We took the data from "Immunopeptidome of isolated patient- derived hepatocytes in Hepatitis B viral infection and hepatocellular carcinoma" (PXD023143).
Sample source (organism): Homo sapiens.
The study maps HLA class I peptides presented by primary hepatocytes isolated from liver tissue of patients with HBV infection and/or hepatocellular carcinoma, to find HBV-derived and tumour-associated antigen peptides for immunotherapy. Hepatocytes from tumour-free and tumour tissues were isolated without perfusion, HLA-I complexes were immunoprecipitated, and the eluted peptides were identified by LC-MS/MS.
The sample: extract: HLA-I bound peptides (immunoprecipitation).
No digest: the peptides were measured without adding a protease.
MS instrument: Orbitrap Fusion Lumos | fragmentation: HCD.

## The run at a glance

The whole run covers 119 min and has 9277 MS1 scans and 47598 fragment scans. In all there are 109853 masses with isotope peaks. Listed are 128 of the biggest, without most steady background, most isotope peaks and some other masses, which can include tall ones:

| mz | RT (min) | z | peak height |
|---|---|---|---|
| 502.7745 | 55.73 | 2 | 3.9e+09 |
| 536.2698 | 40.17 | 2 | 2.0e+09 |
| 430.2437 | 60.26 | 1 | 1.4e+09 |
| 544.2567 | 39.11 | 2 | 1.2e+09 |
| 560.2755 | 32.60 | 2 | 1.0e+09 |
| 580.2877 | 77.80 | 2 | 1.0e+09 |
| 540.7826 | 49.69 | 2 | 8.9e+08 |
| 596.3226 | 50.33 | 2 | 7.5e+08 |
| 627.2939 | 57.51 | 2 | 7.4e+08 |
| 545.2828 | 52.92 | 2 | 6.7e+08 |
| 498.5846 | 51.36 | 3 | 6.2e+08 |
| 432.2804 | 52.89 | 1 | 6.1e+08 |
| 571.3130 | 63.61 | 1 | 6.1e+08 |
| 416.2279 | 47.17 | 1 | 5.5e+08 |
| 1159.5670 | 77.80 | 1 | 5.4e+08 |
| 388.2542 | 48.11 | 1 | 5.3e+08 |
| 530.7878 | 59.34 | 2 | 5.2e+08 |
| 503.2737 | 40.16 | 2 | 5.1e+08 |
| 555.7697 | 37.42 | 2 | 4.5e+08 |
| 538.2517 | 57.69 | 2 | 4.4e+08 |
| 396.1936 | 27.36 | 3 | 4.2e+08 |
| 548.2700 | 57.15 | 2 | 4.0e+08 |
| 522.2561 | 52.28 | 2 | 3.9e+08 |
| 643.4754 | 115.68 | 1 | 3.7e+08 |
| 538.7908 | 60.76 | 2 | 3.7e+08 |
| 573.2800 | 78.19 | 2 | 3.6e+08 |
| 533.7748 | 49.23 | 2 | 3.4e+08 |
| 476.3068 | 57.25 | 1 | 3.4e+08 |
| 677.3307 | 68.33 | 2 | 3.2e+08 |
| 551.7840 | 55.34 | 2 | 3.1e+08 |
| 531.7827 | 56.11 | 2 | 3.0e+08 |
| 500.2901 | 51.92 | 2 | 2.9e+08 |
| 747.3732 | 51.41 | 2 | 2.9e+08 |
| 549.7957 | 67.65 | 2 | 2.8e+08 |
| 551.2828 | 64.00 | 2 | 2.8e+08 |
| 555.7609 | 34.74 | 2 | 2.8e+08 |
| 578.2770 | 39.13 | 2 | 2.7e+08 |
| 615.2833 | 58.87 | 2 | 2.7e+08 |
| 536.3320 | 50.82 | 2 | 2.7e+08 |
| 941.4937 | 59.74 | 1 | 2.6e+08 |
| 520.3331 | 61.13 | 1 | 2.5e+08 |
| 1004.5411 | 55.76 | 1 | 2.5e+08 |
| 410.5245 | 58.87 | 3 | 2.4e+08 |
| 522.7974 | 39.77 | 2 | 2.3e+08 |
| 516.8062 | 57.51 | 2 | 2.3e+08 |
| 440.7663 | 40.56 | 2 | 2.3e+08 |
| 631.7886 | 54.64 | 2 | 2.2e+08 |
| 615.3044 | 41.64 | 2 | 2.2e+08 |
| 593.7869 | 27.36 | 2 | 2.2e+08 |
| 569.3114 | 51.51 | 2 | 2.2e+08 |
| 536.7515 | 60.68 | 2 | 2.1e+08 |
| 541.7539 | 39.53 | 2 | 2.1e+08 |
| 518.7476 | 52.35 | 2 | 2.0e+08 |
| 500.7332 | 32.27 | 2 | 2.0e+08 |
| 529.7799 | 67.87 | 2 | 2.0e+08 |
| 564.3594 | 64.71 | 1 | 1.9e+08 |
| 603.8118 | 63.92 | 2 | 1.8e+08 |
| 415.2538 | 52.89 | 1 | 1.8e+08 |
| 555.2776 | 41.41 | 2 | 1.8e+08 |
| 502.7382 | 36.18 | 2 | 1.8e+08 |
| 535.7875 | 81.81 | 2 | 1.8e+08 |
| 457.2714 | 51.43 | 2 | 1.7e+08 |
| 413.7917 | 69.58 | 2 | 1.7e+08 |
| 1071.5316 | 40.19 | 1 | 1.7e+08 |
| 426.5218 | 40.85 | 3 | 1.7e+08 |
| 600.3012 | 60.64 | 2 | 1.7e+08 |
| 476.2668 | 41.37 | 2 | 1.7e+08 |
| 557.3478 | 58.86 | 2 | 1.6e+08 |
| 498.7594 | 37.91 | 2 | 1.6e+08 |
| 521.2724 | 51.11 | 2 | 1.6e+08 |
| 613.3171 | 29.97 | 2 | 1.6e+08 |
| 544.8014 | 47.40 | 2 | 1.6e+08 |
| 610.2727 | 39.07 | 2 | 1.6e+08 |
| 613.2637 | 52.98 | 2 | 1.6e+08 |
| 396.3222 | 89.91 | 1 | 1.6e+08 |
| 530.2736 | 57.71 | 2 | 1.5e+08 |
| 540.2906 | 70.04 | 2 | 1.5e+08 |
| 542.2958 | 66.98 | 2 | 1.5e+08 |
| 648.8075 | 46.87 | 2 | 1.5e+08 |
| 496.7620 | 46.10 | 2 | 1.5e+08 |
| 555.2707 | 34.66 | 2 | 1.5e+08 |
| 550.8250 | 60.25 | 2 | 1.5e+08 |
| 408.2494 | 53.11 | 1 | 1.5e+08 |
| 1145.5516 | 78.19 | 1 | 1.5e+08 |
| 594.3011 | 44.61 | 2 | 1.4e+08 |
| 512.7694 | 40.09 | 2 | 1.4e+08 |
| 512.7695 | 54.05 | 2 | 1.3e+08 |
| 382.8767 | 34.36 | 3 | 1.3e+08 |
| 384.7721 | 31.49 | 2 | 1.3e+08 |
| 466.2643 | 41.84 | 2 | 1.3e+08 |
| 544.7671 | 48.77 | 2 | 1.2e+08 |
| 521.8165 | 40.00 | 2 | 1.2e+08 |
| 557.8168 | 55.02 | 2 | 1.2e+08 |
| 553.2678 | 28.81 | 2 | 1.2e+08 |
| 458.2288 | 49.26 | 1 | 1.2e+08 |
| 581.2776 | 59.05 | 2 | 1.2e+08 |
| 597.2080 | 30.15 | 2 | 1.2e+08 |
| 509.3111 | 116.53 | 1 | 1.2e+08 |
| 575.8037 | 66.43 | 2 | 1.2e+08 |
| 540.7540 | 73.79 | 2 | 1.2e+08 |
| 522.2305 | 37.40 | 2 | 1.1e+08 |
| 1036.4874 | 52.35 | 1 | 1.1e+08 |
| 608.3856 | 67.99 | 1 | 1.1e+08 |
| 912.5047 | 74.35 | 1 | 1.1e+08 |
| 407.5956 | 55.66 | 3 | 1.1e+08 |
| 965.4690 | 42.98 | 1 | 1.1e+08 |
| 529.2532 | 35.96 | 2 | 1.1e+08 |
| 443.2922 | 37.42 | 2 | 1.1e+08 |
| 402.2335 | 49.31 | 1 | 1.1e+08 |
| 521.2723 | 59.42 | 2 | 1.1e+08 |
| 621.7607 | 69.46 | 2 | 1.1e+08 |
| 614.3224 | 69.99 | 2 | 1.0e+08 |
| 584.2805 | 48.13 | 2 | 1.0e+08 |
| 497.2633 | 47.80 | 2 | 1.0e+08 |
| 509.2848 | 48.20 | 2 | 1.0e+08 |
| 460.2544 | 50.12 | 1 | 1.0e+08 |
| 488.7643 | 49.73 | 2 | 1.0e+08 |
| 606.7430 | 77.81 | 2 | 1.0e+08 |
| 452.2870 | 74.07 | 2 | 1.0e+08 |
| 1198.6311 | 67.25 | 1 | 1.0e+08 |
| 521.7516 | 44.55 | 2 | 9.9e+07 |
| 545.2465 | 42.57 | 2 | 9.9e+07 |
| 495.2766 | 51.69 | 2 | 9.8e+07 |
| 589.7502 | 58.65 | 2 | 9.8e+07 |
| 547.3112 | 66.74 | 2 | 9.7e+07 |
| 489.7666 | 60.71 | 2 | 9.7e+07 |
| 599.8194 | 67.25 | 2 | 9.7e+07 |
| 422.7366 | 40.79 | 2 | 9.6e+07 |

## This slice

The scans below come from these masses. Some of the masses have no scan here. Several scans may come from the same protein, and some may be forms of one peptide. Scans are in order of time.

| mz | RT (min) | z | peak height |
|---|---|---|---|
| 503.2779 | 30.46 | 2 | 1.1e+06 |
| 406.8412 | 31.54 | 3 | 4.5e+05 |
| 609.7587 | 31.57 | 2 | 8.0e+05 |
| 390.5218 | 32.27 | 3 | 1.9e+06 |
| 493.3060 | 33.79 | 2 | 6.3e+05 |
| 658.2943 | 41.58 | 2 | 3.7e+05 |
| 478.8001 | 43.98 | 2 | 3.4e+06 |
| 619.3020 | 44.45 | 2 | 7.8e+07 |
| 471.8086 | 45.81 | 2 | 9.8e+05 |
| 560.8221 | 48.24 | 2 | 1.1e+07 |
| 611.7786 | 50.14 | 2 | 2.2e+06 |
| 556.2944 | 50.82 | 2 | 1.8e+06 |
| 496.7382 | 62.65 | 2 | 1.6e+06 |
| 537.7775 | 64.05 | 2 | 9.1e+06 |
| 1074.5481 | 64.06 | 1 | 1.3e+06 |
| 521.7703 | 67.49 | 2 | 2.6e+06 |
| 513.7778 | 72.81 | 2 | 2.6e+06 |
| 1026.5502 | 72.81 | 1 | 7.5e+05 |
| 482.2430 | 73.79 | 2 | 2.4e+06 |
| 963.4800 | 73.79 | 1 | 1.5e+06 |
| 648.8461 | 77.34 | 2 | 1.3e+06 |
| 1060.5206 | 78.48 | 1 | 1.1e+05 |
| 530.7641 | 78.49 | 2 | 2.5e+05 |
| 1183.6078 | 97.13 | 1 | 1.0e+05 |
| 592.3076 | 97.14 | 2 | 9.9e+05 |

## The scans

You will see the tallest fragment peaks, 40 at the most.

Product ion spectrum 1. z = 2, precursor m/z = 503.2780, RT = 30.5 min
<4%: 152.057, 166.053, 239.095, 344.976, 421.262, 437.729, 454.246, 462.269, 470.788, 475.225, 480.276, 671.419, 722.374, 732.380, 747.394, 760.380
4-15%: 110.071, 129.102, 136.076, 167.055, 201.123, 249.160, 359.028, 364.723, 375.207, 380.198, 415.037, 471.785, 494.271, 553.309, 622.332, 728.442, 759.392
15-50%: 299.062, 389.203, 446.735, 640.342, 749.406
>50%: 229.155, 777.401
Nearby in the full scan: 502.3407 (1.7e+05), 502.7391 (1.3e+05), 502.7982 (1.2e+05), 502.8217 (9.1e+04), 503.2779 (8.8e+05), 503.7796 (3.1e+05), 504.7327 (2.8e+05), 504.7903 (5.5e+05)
Call: RPEAVSHPL (very strong, 99%)
From: 55 kDa erythrocyte membrane protein (MPP1, Q00013)
Peak identities:
* 777.401 = b7
* 229.155 = y2
* 749.406 = a7
* 640.342 = b6
* 389.203 = b7 2+
* 110.071 = H immonium
* 494.271 = parent-H2O 2+
* 759.392 = b7-H2O
* 622.332 = b6-H2O
* 380.198 = b7-H2O 2+
* 553.309 = b5
* 437.729 = b8 2+
* 760.380 = b7-NH3

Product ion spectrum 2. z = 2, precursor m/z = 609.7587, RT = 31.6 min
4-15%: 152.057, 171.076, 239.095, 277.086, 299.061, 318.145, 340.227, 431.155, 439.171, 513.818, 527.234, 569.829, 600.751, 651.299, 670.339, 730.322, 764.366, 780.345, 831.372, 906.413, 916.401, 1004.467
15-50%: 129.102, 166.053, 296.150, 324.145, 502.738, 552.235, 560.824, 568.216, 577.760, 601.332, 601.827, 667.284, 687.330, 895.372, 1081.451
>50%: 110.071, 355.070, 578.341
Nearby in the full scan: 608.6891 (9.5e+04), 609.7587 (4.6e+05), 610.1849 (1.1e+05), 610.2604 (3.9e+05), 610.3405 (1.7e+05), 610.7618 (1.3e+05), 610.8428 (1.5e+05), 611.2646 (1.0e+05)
Call: HWDEVKEEM[Oxidation] (very strong, 99%)
From: MAP kinase-activated protein kinase 3 (MAPKAPK3, Q16644)
Peak identities:
* 110.071 = H immonium
* 324.145 = b2
* 296.150 = a2
* 1081.451 = y8
* 895.372 = y7
* 577.760 = parent-CH4SO 2+
* 667.284 = b5
* 552.235 = y4
* 166.053 = y1
* 568.216 = b4
* 277.086 = y2-H2O
* 906.413 = b7-H2O
* 600.751 = parent-H2O 2+
* 651.299 = y5
* 527.234 = b8 2+
* 780.345 = y6
* 439.171 = b3
* 831.372 = y7-CH4SO
* 431.155 = WDE internal

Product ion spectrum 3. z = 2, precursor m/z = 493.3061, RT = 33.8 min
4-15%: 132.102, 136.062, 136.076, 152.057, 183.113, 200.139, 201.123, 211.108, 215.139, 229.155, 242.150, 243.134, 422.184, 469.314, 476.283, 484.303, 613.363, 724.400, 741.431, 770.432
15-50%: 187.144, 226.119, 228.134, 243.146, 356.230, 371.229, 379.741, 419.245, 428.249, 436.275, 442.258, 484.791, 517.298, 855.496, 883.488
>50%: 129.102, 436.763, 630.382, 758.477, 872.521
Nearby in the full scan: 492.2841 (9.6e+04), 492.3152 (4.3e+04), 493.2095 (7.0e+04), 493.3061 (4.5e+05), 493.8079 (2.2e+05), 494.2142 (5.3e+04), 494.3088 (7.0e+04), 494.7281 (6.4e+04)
Call: LNKIEKQI (weak, 60%) or INKIKEQL (very weak, 30%)
The fragments do not clearly separate these candidates.
Peak identities under the best match:
* 436.763 = y7 2+
* 758.477 = y6
* 630.382 = y5
* 872.521 = y7
* 517.298 = y4
* 228.134 = b2
* 484.791 = parent-NH3 2+
* 428.249 = y7-NH3 2+
* 855.496 = y7-NH3
* 419.245 = b7-NH3 2+
* 243.146 = NK internal
* 379.741 = y6 2+
* 371.229 = y3-NH3
* 356.230 = b3
* 211.108 = b2-NH3
* 200.139 = a2
* 469.314 = b4
* 132.102 = y1
* 243.134 = y2-NH3
* 484.303 = parent-H2O 2+
* 242.150 = y2-H2O

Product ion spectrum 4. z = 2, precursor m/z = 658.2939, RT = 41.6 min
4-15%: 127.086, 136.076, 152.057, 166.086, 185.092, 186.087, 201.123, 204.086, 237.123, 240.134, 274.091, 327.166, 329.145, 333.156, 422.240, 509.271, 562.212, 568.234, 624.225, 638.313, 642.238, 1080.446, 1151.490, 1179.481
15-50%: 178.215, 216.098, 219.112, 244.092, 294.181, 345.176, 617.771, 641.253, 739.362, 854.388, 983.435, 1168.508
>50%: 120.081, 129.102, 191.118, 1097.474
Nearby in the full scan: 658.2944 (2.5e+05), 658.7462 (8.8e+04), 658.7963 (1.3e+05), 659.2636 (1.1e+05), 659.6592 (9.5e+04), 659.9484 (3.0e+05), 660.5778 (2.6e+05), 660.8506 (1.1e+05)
Call: FANEDTESQKF (very strong, 99%)
From: Sodium-coupled neutral amino acid transporter 4 (SLC38A4, Q969I6)
Peak identities:
* 120.081 = F immonium
* 191.118 = a2
* 1097.474 = y9
* 219.112 = b2
* 854.388 = y7
* 739.362 = y6
* 1168.508 = y10
* 983.435 = y8
* 294.181 = y2
* 216.098 = SQ internal
* 244.092 = NE internal
* 333.156 = b3
* 509.271 = y4
* 1151.490 = y10-NH3
* 166.086 = y1
* 638.313 = y5
* 422.240 = y3
* 1080.446 = y9-NH3
* 186.087 = AN internal

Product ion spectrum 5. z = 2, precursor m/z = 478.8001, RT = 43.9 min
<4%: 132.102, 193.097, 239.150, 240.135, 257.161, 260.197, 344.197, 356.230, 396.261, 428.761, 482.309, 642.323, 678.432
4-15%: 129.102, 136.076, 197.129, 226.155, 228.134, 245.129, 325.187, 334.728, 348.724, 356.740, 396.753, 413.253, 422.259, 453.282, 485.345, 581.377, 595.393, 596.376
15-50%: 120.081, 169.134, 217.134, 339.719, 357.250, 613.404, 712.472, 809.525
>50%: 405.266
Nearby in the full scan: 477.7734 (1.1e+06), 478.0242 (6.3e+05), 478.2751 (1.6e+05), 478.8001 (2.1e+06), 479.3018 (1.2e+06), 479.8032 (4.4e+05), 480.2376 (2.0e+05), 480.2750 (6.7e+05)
Call: FPVQKPKL (very strong, 99%)
From: Proline-rich acidic protein 1 (PRAP1, Q96NZ9)
Peak identities:
* 405.266 = y7 2+
* 712.472 = y6
* 120.081 = F immonium
* 613.404 = y5
* 809.525 = y7
* 217.134 = a2
* 169.134 = PV-CO internal
* 357.250 = y3
* 245.129 = b2
* 485.345 = y4
* 197.129 = PV internal
* 226.155 = KP internal
* 596.376 = y5-NH3
* 356.740 = y6 2+
* 413.253 = b7 2+
* 325.187 = PVQ internal
* 453.282 = PVQK internal
* 228.134 = VQ internal
* 396.753 = y7-NH3 2+
* 482.309 = QKPK internal
* 132.102 = y1
* 678.432 = PVQKPK internal
* 257.161 = QK internal
* 344.197 = b3
* 260.197 = y2
* 356.230 = VQK internal

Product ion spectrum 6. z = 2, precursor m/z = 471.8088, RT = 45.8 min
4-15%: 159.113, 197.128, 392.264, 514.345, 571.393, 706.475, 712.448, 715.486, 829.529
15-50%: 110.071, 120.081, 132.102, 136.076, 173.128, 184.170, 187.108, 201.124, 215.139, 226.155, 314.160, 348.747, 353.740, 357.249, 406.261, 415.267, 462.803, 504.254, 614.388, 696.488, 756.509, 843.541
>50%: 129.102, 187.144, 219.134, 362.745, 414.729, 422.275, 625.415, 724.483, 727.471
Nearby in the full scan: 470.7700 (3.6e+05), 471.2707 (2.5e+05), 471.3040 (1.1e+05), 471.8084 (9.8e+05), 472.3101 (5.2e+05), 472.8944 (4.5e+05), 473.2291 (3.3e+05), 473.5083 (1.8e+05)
Call: VQRIKVSL (very strong, 99%)
From: Copper-transporting ATPase 1 (ATP7A, Q04656)
Peak identities:
* 625.415 = b5
* 219.134 = y2
* 724.483 = b6
* 422.275 = y7 2+
* 362.745 = b6 2+
* 215.139 = y4-NH3 2+
* 843.541 = y7
* 132.102 = y1
* 406.261 = b7 2+
* 696.488 = a6
* 462.803 = parent-H2O 2+
* 187.108 = VS internal
* 353.740 = b6-H2O 2+
* 201.124 = y2-H2O
* 715.486 = y6
* 159.113 = VS-CO internal
* 706.475 = b6-H2O

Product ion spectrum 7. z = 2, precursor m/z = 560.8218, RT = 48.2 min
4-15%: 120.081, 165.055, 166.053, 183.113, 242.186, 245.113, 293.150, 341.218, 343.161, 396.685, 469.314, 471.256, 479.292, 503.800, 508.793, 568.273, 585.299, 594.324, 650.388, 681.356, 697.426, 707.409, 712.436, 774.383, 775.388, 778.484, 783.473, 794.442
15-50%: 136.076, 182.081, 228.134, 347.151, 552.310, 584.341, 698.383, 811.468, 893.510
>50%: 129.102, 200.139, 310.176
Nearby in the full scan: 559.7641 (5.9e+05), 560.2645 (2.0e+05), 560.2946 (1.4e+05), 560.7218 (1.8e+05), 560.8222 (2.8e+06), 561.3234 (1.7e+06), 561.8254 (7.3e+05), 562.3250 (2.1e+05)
Call: NLDKNLIKY (very strong, 99%)
From: Receptor-type tyrosine-protein phosphatase C (PTPRC, P08575)
Peak identities:
* 200.139 = a2
* 310.176 = y2
* 893.510 = y7
* 811.468 = b7
* 698.383 = b6
* 136.076 = Y immonium
* 228.134 = b2
* 182.081 = y1
* 552.310 = parent-NH3 2+
* 794.442 = b7-NH3
* 681.356 = b6-NH3
* 471.256 = b4
* 585.299 = b5
* 469.314 = KNLI internal
* 293.150 = b5 2+
* 778.484 = y6
* 783.473 = a7
* 503.800 = y8 2+
* 650.388 = y5
* 341.218 = NLI internal
* 568.273 = b5-NH3
* 242.186 = IK internal
* 343.161 = b3

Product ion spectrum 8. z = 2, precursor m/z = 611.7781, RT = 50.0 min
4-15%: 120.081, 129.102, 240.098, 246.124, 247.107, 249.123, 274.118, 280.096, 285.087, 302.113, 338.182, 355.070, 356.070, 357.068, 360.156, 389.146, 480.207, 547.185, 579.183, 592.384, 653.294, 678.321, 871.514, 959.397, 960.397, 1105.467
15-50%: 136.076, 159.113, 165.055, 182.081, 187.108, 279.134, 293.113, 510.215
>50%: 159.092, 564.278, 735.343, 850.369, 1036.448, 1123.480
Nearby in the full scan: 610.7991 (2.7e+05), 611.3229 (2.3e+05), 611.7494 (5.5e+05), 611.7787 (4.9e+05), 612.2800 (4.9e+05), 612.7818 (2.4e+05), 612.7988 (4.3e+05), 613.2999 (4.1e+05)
Call: VSWDGNPERY (very strong, 99%)
From: Myelin protein zero-like protein 2 (MPZL2, O60487)
Peak identities:
* 850.369 = y7
* 735.343 = y6
* 564.278 = y4
* 1036.448 = y8
* 1123.480 = y9
* 159.092 = W immonium
* 136.076 = Y immonium
* 182.081 = y1
* 187.108 = b2
* 510.215 = y8-NH3 2+
* 159.113 = a2
* 274.118 = SW internal
* 678.321 = y5
* 302.113 = WD internal
* 246.124 = SW-CO internal
* 389.146 = SWD internal
* 1105.467 = y9-H2O
* 338.182 = y2

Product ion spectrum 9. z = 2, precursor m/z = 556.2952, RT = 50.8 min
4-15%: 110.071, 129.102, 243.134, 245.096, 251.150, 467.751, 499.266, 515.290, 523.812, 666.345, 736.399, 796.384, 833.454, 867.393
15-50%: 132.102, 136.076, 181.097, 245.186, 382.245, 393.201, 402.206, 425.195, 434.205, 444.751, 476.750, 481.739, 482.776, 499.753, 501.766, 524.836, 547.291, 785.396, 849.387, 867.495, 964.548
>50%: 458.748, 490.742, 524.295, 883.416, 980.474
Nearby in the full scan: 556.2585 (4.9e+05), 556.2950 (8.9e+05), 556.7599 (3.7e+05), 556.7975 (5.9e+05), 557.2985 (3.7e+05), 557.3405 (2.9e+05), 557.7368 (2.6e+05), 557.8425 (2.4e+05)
Call: M[Oxidation]PDELKHII (very strong, 99%)
From: Sorting nexin-13 (SNX13, Q9Y5W8)
Peak identities:
* 524.295 = parent-CH4SO 2+
* 490.742 = b8 2+
* 849.387 = b7-H2O
* 425.195 = b7-H2O 2+
* 547.291 = parent-H2O 2+
* 245.186 = y2
* 132.102 = y1
* 434.205 = b7 2+
* 382.245 = y3
* 964.548 = y8
* 482.776 = y8 2+
* 481.739 = b8-H2O 2+
* 181.097 = b2-CH4SO
* 867.495 = y7
* 251.150 = HI internal
* 243.134 = EL internal
* 110.071 = H immonium
* 245.096 = b2
* 666.345 = b6-CH4SO

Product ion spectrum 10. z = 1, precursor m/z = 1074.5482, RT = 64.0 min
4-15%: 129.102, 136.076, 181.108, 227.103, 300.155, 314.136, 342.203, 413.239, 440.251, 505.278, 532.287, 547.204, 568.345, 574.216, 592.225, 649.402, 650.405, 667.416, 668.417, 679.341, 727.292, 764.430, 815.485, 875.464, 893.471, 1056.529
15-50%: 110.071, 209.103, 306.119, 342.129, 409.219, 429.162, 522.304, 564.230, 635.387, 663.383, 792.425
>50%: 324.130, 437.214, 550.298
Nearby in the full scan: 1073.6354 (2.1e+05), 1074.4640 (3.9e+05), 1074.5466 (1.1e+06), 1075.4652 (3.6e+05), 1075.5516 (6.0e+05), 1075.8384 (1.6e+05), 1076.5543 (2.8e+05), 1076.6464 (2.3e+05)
Call: HADILLETY (very strong, 99%)
From: Receptor-type tyrosine-protein phosphatase C (PTPRC, P08575)
Peak identities:
* 437.214 = b4
* 550.298 = b5
* 324.130 = b3
* 209.103 = b2
* 663.383 = b6
* 409.219 = a4
* 522.304 = a5
* 792.425 = b7
* 110.071 = H immonium
* 635.387 = a6
* 181.108 = a2
* 413.239 = ADIL internal
* 300.155 = ADI internal
* 342.203 = DIL internal
* 893.471 = b8
* 1056.529 = parent-H2O
* 875.464 = b8-H2O
* 764.430 = a7
* 532.287 = b5-H2O
* 136.076 = Y immonium

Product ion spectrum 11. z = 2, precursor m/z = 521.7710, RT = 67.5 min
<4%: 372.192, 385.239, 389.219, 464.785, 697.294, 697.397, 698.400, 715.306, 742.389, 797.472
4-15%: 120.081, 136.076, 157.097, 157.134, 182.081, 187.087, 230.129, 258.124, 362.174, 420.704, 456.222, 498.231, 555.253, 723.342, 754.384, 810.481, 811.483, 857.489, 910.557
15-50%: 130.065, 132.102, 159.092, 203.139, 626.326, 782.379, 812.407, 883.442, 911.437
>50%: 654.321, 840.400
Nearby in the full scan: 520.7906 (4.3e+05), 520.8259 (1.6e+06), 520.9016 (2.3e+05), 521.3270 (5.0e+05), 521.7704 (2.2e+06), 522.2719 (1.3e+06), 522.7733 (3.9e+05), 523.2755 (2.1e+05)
Call: RPEDGVWAL (very strong, 99%)
From: Tripartite motif-containing protein 26 (TRIM26, Q12899)
Peak identities:
* 654.321 = b6
* 840.400 = b7
* 911.437 = b8
* 159.092 = W immonium
* 132.102 = y1
* 203.139 = y2
* 812.407 = a7
* 626.326 = a6
* 883.442 = a8
* 456.222 = b8 2+
* 420.704 = b7 2+
* 258.124 = WA internal
* 555.253 = b5
* 498.231 = b4
* 230.129 = WA-CO internal
* 157.097 = GV internal
* 389.219 = y3

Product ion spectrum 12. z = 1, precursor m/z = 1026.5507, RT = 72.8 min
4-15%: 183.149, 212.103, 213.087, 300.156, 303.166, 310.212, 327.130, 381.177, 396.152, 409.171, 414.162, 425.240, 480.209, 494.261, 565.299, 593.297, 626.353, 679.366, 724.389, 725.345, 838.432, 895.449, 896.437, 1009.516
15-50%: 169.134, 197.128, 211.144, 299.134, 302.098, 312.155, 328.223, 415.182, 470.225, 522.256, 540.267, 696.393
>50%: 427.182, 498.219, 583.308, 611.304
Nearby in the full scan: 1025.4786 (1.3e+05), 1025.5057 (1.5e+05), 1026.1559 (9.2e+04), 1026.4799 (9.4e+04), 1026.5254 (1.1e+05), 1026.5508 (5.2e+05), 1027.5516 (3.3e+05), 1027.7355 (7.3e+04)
Call: LPVDDAINGL (very strong, 98%)
From: Isovaleryl-CoA dehydrogenase, mitochondrial (IVD, P26440)
Peak identities:
* 611.304 = b6
* 498.219 = PVDDA internal
* 583.308 = a6
* 427.182 = PVDD internal
* 312.155 = PVD internal
* 696.393 = a7
* 540.267 = b5
* 302.098 = DDA internal
* 415.182 = DDAI internal
* 211.144 = b2
* 522.256 = b5-H2O
* 425.240 = b4
* 724.389 = b7
* 593.297 = b6-H2O
* 183.149 = a2
* 838.432 = b8
* 896.437 = y9-NH3
* 310.212 = b3
* 1009.516 = parent-NH3
* 895.449 = b9
* 300.156 = DAI internal
* 303.166 = y3

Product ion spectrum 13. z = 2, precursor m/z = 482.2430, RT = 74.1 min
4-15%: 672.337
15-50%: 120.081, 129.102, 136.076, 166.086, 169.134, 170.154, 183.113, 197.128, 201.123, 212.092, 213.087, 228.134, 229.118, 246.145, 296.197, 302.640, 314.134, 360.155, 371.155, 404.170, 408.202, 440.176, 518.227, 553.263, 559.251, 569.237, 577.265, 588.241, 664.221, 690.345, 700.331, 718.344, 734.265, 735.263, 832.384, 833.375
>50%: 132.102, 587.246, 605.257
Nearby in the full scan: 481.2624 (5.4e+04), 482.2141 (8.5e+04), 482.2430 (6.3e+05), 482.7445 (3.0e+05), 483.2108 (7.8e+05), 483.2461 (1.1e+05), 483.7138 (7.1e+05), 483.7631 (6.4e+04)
Call: FPDTGSLNL (very strong, 98%)
From: Negative elongation factor A (NELFA, Q9H3P2)
Peak identities:
* 587.246 = b6-H2O
* 605.257 = b6
* 132.102 = y1
* 120.081 = F immonium
* 229.118 = y2-NH3
* 183.113 = SL-H2O internal
* 832.384 = b8
* 700.331 = b7-H2O
* 246.145 = y2
* 577.265 = a6
* 690.345 = a7
* 314.134 = PDT internal
* 213.087 = PD internal
* 718.344 = b7
* 371.155 = PDTG internal
* 228.134 = y2-H2O
* 518.227 = b5
* 201.123 = SL internal
* 360.155 = b3

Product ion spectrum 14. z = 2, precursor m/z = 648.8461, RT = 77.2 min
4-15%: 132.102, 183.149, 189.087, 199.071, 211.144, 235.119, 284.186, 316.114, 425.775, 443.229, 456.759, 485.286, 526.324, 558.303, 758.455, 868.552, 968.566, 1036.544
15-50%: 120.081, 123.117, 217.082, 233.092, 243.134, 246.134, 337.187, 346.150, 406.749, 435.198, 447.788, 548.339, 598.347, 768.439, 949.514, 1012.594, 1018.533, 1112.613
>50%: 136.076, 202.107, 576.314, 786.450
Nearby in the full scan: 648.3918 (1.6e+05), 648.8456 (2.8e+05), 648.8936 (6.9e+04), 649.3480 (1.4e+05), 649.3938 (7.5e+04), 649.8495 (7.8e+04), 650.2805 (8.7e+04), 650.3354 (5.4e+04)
Call: HPEVLPIYSEL (very strong, 99%)
From: Sodium-coupled neutral amino acid transporter 4 (SLC38A4, Q969I6)
Peak identities:
* 786.450 = b7
* 576.314 = b5
* 136.076 = Y immonium
* 217.082 = SE internal
* 243.134 = y2-H2O
* 1018.533 = b9-H2O
* 337.187 = b6 2+
* 949.514 = b8
* 768.439 = b7-H2O
* 346.150 = b3-H2O
* 235.119 = b2
* 189.087 = SE-CO internal
* 199.071 = SE-H2O internal
* 558.303 = b5-H2O
* 1036.544 = b9
* 211.144 = LP internal
* 132.102 = y1
* 183.149 = LP-CO internal
* 758.455 = a7

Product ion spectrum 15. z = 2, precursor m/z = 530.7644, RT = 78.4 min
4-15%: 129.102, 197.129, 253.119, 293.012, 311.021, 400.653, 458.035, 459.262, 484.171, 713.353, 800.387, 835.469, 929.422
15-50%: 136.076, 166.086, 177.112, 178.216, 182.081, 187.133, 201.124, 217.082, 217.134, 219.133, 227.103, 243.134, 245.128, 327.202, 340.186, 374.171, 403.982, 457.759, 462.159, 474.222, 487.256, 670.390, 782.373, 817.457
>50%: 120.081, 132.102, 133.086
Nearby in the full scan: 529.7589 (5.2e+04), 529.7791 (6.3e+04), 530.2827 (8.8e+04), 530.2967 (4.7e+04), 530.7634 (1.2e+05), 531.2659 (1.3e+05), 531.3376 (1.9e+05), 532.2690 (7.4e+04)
Call: FPELPESEL (strong, 95%)
From: Arf-GAP with dual PH domain-containing protein 2 (ADAP2, Q9NPF8)
Peak identities:
* 132.102 = y1
* 120.081 = F immonium
* 487.256 = b4
* 243.134 = y2-H2O
* 782.373 = b7-H2O
* 245.128 = b2
* 340.186 = PEL internal
* 374.171 = b3
* 217.134 = a2
* 713.353 = b6
* 800.387 = b7
* 459.262 = a4
* 929.422 = b8

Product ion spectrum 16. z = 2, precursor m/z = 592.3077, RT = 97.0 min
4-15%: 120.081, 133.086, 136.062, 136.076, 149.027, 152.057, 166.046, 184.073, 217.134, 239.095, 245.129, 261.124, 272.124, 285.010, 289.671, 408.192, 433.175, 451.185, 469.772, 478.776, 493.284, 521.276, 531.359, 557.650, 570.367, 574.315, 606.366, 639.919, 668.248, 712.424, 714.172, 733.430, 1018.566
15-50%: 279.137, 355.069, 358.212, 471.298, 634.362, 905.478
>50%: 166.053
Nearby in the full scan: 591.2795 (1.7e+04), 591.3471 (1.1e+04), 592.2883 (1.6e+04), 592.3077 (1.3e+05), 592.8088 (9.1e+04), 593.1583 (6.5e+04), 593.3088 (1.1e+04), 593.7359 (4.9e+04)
Call: YPFLLVGDLM[Oxidation] (very strong, 99%)
From: Mitochondrial carrier homolog 1 (MTCH1, Q9NZJ7)
Peak identities:
* 166.053 = y1
* 905.478 = b8
* 279.137 = y2
* 358.212 = PFL internal
* 471.298 = PFLL internal
* 634.362 = b5
* 521.276 = b4
* 245.129 = PF internal
* 120.081 = F immonium
* 493.284 = a4
* 136.076 = Y immonium
* 451.185 = y4
* 733.430 = b6
* 408.192 = b3
* 606.366 = a5
* 261.124 = b2
* 272.124 = VGD internal
* 433.175 = y4-H2O
* 570.367 = PFLLV internal
* 712.424 = y7-CH4SO
* 1018.566 = b9
* 217.134 = PF-CO internal

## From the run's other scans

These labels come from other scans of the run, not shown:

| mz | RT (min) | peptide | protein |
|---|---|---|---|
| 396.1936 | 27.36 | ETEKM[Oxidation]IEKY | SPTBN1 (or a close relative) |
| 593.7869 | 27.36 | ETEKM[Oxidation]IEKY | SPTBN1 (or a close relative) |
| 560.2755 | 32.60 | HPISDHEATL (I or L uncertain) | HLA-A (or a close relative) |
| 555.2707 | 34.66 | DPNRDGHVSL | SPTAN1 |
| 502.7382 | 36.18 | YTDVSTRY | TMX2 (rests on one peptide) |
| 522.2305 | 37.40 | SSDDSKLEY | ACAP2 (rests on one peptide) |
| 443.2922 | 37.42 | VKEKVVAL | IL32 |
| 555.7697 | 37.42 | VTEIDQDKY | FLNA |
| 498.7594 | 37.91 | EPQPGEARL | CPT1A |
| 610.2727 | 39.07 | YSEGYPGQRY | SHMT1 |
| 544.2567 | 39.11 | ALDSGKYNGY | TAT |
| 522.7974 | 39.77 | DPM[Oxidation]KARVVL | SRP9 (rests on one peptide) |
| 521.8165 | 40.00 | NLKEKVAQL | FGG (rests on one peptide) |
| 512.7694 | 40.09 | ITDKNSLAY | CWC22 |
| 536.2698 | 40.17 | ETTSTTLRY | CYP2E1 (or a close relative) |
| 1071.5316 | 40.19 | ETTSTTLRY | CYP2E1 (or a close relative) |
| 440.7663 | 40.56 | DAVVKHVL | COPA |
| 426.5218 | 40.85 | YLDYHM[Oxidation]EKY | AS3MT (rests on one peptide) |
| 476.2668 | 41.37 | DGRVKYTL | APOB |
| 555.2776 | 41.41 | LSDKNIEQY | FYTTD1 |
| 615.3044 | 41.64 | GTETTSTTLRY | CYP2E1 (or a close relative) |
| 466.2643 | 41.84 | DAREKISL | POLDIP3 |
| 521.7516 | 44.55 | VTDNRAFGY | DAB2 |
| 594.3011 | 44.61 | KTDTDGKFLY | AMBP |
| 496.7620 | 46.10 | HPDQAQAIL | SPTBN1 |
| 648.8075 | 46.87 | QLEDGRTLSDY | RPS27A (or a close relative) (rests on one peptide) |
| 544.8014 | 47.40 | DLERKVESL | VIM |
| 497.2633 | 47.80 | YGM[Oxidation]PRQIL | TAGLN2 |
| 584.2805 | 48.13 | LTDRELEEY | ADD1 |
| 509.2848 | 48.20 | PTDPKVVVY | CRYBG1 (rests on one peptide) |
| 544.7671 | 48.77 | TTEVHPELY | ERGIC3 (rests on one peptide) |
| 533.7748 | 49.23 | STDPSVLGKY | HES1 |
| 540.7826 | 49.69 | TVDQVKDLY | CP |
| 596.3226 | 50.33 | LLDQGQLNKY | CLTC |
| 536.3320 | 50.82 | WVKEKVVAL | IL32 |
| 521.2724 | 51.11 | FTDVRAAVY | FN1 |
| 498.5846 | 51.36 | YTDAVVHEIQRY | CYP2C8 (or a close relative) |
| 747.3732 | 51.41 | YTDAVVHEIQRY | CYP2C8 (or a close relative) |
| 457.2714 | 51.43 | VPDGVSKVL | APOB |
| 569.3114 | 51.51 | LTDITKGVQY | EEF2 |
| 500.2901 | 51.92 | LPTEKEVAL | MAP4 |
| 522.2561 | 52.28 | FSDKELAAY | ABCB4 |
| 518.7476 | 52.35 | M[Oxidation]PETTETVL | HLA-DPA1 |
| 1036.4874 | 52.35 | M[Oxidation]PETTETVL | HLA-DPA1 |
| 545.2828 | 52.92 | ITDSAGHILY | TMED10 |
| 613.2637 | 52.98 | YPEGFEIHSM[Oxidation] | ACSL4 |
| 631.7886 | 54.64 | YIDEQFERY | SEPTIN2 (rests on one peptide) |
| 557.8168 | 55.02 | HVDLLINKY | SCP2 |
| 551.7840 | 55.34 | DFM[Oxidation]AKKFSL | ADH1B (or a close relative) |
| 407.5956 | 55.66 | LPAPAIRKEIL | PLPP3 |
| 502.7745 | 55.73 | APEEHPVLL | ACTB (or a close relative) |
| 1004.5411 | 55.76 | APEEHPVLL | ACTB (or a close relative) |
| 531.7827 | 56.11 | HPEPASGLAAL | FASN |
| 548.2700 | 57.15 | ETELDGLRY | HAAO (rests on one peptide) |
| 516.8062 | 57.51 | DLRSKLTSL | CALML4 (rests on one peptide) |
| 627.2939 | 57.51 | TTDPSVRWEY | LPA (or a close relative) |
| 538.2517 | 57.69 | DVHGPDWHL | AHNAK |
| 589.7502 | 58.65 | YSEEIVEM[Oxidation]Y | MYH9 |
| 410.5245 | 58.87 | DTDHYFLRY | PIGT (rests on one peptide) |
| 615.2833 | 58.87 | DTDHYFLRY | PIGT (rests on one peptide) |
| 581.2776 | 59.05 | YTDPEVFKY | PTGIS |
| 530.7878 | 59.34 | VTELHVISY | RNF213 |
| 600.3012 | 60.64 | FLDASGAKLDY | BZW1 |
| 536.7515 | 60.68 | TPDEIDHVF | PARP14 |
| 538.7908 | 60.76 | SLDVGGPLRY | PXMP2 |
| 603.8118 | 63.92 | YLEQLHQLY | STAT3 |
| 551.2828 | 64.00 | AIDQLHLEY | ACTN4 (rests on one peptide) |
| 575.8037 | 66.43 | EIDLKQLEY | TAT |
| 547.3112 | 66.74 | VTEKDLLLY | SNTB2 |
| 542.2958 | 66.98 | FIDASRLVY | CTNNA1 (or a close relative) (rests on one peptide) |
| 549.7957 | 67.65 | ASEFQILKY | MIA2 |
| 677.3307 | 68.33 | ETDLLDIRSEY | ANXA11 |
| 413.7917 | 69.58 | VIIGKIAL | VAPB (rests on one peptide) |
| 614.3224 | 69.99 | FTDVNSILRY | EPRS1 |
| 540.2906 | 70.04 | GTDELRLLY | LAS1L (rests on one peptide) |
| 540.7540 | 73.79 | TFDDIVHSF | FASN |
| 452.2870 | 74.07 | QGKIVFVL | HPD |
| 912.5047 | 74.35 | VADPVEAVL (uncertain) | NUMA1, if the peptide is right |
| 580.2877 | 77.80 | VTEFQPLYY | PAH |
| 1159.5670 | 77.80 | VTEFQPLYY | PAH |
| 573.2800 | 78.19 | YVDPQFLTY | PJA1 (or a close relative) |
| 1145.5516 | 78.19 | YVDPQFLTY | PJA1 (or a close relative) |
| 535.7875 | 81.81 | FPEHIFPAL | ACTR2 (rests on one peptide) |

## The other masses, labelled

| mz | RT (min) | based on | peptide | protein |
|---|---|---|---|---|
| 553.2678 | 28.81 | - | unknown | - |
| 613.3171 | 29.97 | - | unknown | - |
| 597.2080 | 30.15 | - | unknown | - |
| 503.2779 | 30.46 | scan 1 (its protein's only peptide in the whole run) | RPEAVSHPL | MPP1 (rests on one peptide) |
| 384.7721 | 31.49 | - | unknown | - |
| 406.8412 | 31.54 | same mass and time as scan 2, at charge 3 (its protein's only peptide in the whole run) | HWDEVKEEM[Oxidation] | MAPKAPK3 (rests on one peptide) |
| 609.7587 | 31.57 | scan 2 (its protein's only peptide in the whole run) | HWDEVKEEM[Oxidation] | MAPKAPK3 (rests on one peptide) |
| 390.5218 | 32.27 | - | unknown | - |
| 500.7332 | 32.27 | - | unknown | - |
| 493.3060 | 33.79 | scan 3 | LNKIEKQI (uncertain) | - |
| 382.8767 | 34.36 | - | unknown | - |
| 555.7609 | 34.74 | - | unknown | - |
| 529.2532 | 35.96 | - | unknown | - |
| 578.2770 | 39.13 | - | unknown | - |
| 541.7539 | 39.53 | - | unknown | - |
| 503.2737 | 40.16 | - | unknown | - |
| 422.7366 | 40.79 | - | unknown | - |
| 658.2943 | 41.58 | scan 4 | FANEDTESQKF | SLC38A4 |
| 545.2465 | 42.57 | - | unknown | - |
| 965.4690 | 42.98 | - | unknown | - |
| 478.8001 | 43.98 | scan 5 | FPVQKPKL | PRAP1 |
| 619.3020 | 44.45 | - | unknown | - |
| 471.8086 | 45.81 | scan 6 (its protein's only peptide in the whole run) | VQRIKVSL | ATP7A (rests on one peptide) |
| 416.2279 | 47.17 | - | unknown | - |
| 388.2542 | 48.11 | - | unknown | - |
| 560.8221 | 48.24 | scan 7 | NLDKNLIKY | PTPRC |
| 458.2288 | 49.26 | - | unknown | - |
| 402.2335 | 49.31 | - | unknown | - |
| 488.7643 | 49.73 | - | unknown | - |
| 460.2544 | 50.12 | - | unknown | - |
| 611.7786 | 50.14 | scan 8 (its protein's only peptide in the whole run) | VSWDGNPERY | MPZL2 (rests on one peptide) |
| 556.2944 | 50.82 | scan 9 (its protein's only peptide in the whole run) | M[Oxidation]PDELKHII | SNX13 (rests on one peptide) |
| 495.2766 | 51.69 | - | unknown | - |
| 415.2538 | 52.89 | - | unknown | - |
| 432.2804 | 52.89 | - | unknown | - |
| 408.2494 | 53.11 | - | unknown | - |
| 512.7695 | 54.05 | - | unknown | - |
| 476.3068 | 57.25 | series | probably a PEG-type polymer or detergent, in a series with steps of C2H4O | - |
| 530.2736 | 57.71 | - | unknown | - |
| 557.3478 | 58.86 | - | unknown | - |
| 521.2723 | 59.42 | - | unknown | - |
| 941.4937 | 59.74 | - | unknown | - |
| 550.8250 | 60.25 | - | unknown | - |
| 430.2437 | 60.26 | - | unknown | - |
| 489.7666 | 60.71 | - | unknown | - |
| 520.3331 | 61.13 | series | probably a PEG-type polymer or detergent, in a series with steps of C2H4O | - |
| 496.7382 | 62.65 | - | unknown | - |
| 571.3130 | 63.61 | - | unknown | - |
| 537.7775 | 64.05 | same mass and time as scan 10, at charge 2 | HADILLETY | PTPRC |
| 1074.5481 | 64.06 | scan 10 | HADILLETY | PTPRC |
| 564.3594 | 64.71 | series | probably a PEG-type polymer or detergent, in a series with steps of C2H4O | - |
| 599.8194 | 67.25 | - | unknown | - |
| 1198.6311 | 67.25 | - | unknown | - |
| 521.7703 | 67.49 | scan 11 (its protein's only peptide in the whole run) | RPEDGVWAL | TRIM26 (rests on one peptide) |
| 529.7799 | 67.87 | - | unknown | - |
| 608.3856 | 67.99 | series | probably a PEG-type polymer or detergent, in a series with steps of C2H4O | - |
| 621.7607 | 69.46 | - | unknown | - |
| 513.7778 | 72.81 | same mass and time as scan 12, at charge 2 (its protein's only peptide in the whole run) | LPVDDAINGL | IVD (rests on one peptide) |
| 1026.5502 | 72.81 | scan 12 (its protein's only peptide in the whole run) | LPVDDAINGL | IVD (rests on one peptide) |
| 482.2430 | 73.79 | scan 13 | FPDTGSLNL | NELFA |
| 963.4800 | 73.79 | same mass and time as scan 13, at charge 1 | FPDTGSLNL | NELFA |
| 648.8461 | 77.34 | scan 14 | HPEVLPIYSEL | SLC38A4 |
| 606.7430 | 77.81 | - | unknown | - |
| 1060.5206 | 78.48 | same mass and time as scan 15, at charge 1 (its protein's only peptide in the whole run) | FPELPESEL | ADAP2 (rests on one peptide) |
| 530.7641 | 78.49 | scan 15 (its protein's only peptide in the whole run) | FPELPESEL | ADAP2 (rests on one peptide) |
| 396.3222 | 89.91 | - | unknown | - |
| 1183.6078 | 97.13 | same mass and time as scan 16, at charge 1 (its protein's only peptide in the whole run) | YPFLLVGDLM[Oxidation] | MTCH1 (rests on one peptide) |
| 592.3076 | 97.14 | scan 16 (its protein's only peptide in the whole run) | YPFLLVGDLM[Oxidation] | MTCH1 (rests on one peptide) |
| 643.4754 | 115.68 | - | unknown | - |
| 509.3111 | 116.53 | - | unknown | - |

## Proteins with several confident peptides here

- Scans 4 and 14: 2 peptides of Sodium-coupled neutral amino acid transporter 4 (SLC38A4, Q969I6). These scans cover residues 42-52 and 346-356 of its 547 residues.
- Scans 7 and 10: 2 peptides of Receptor-type tyrosine-protein phosphatase C (PTPRC, P08575). These scans cover residues 436-444 and 634-642 of its 1306 residues.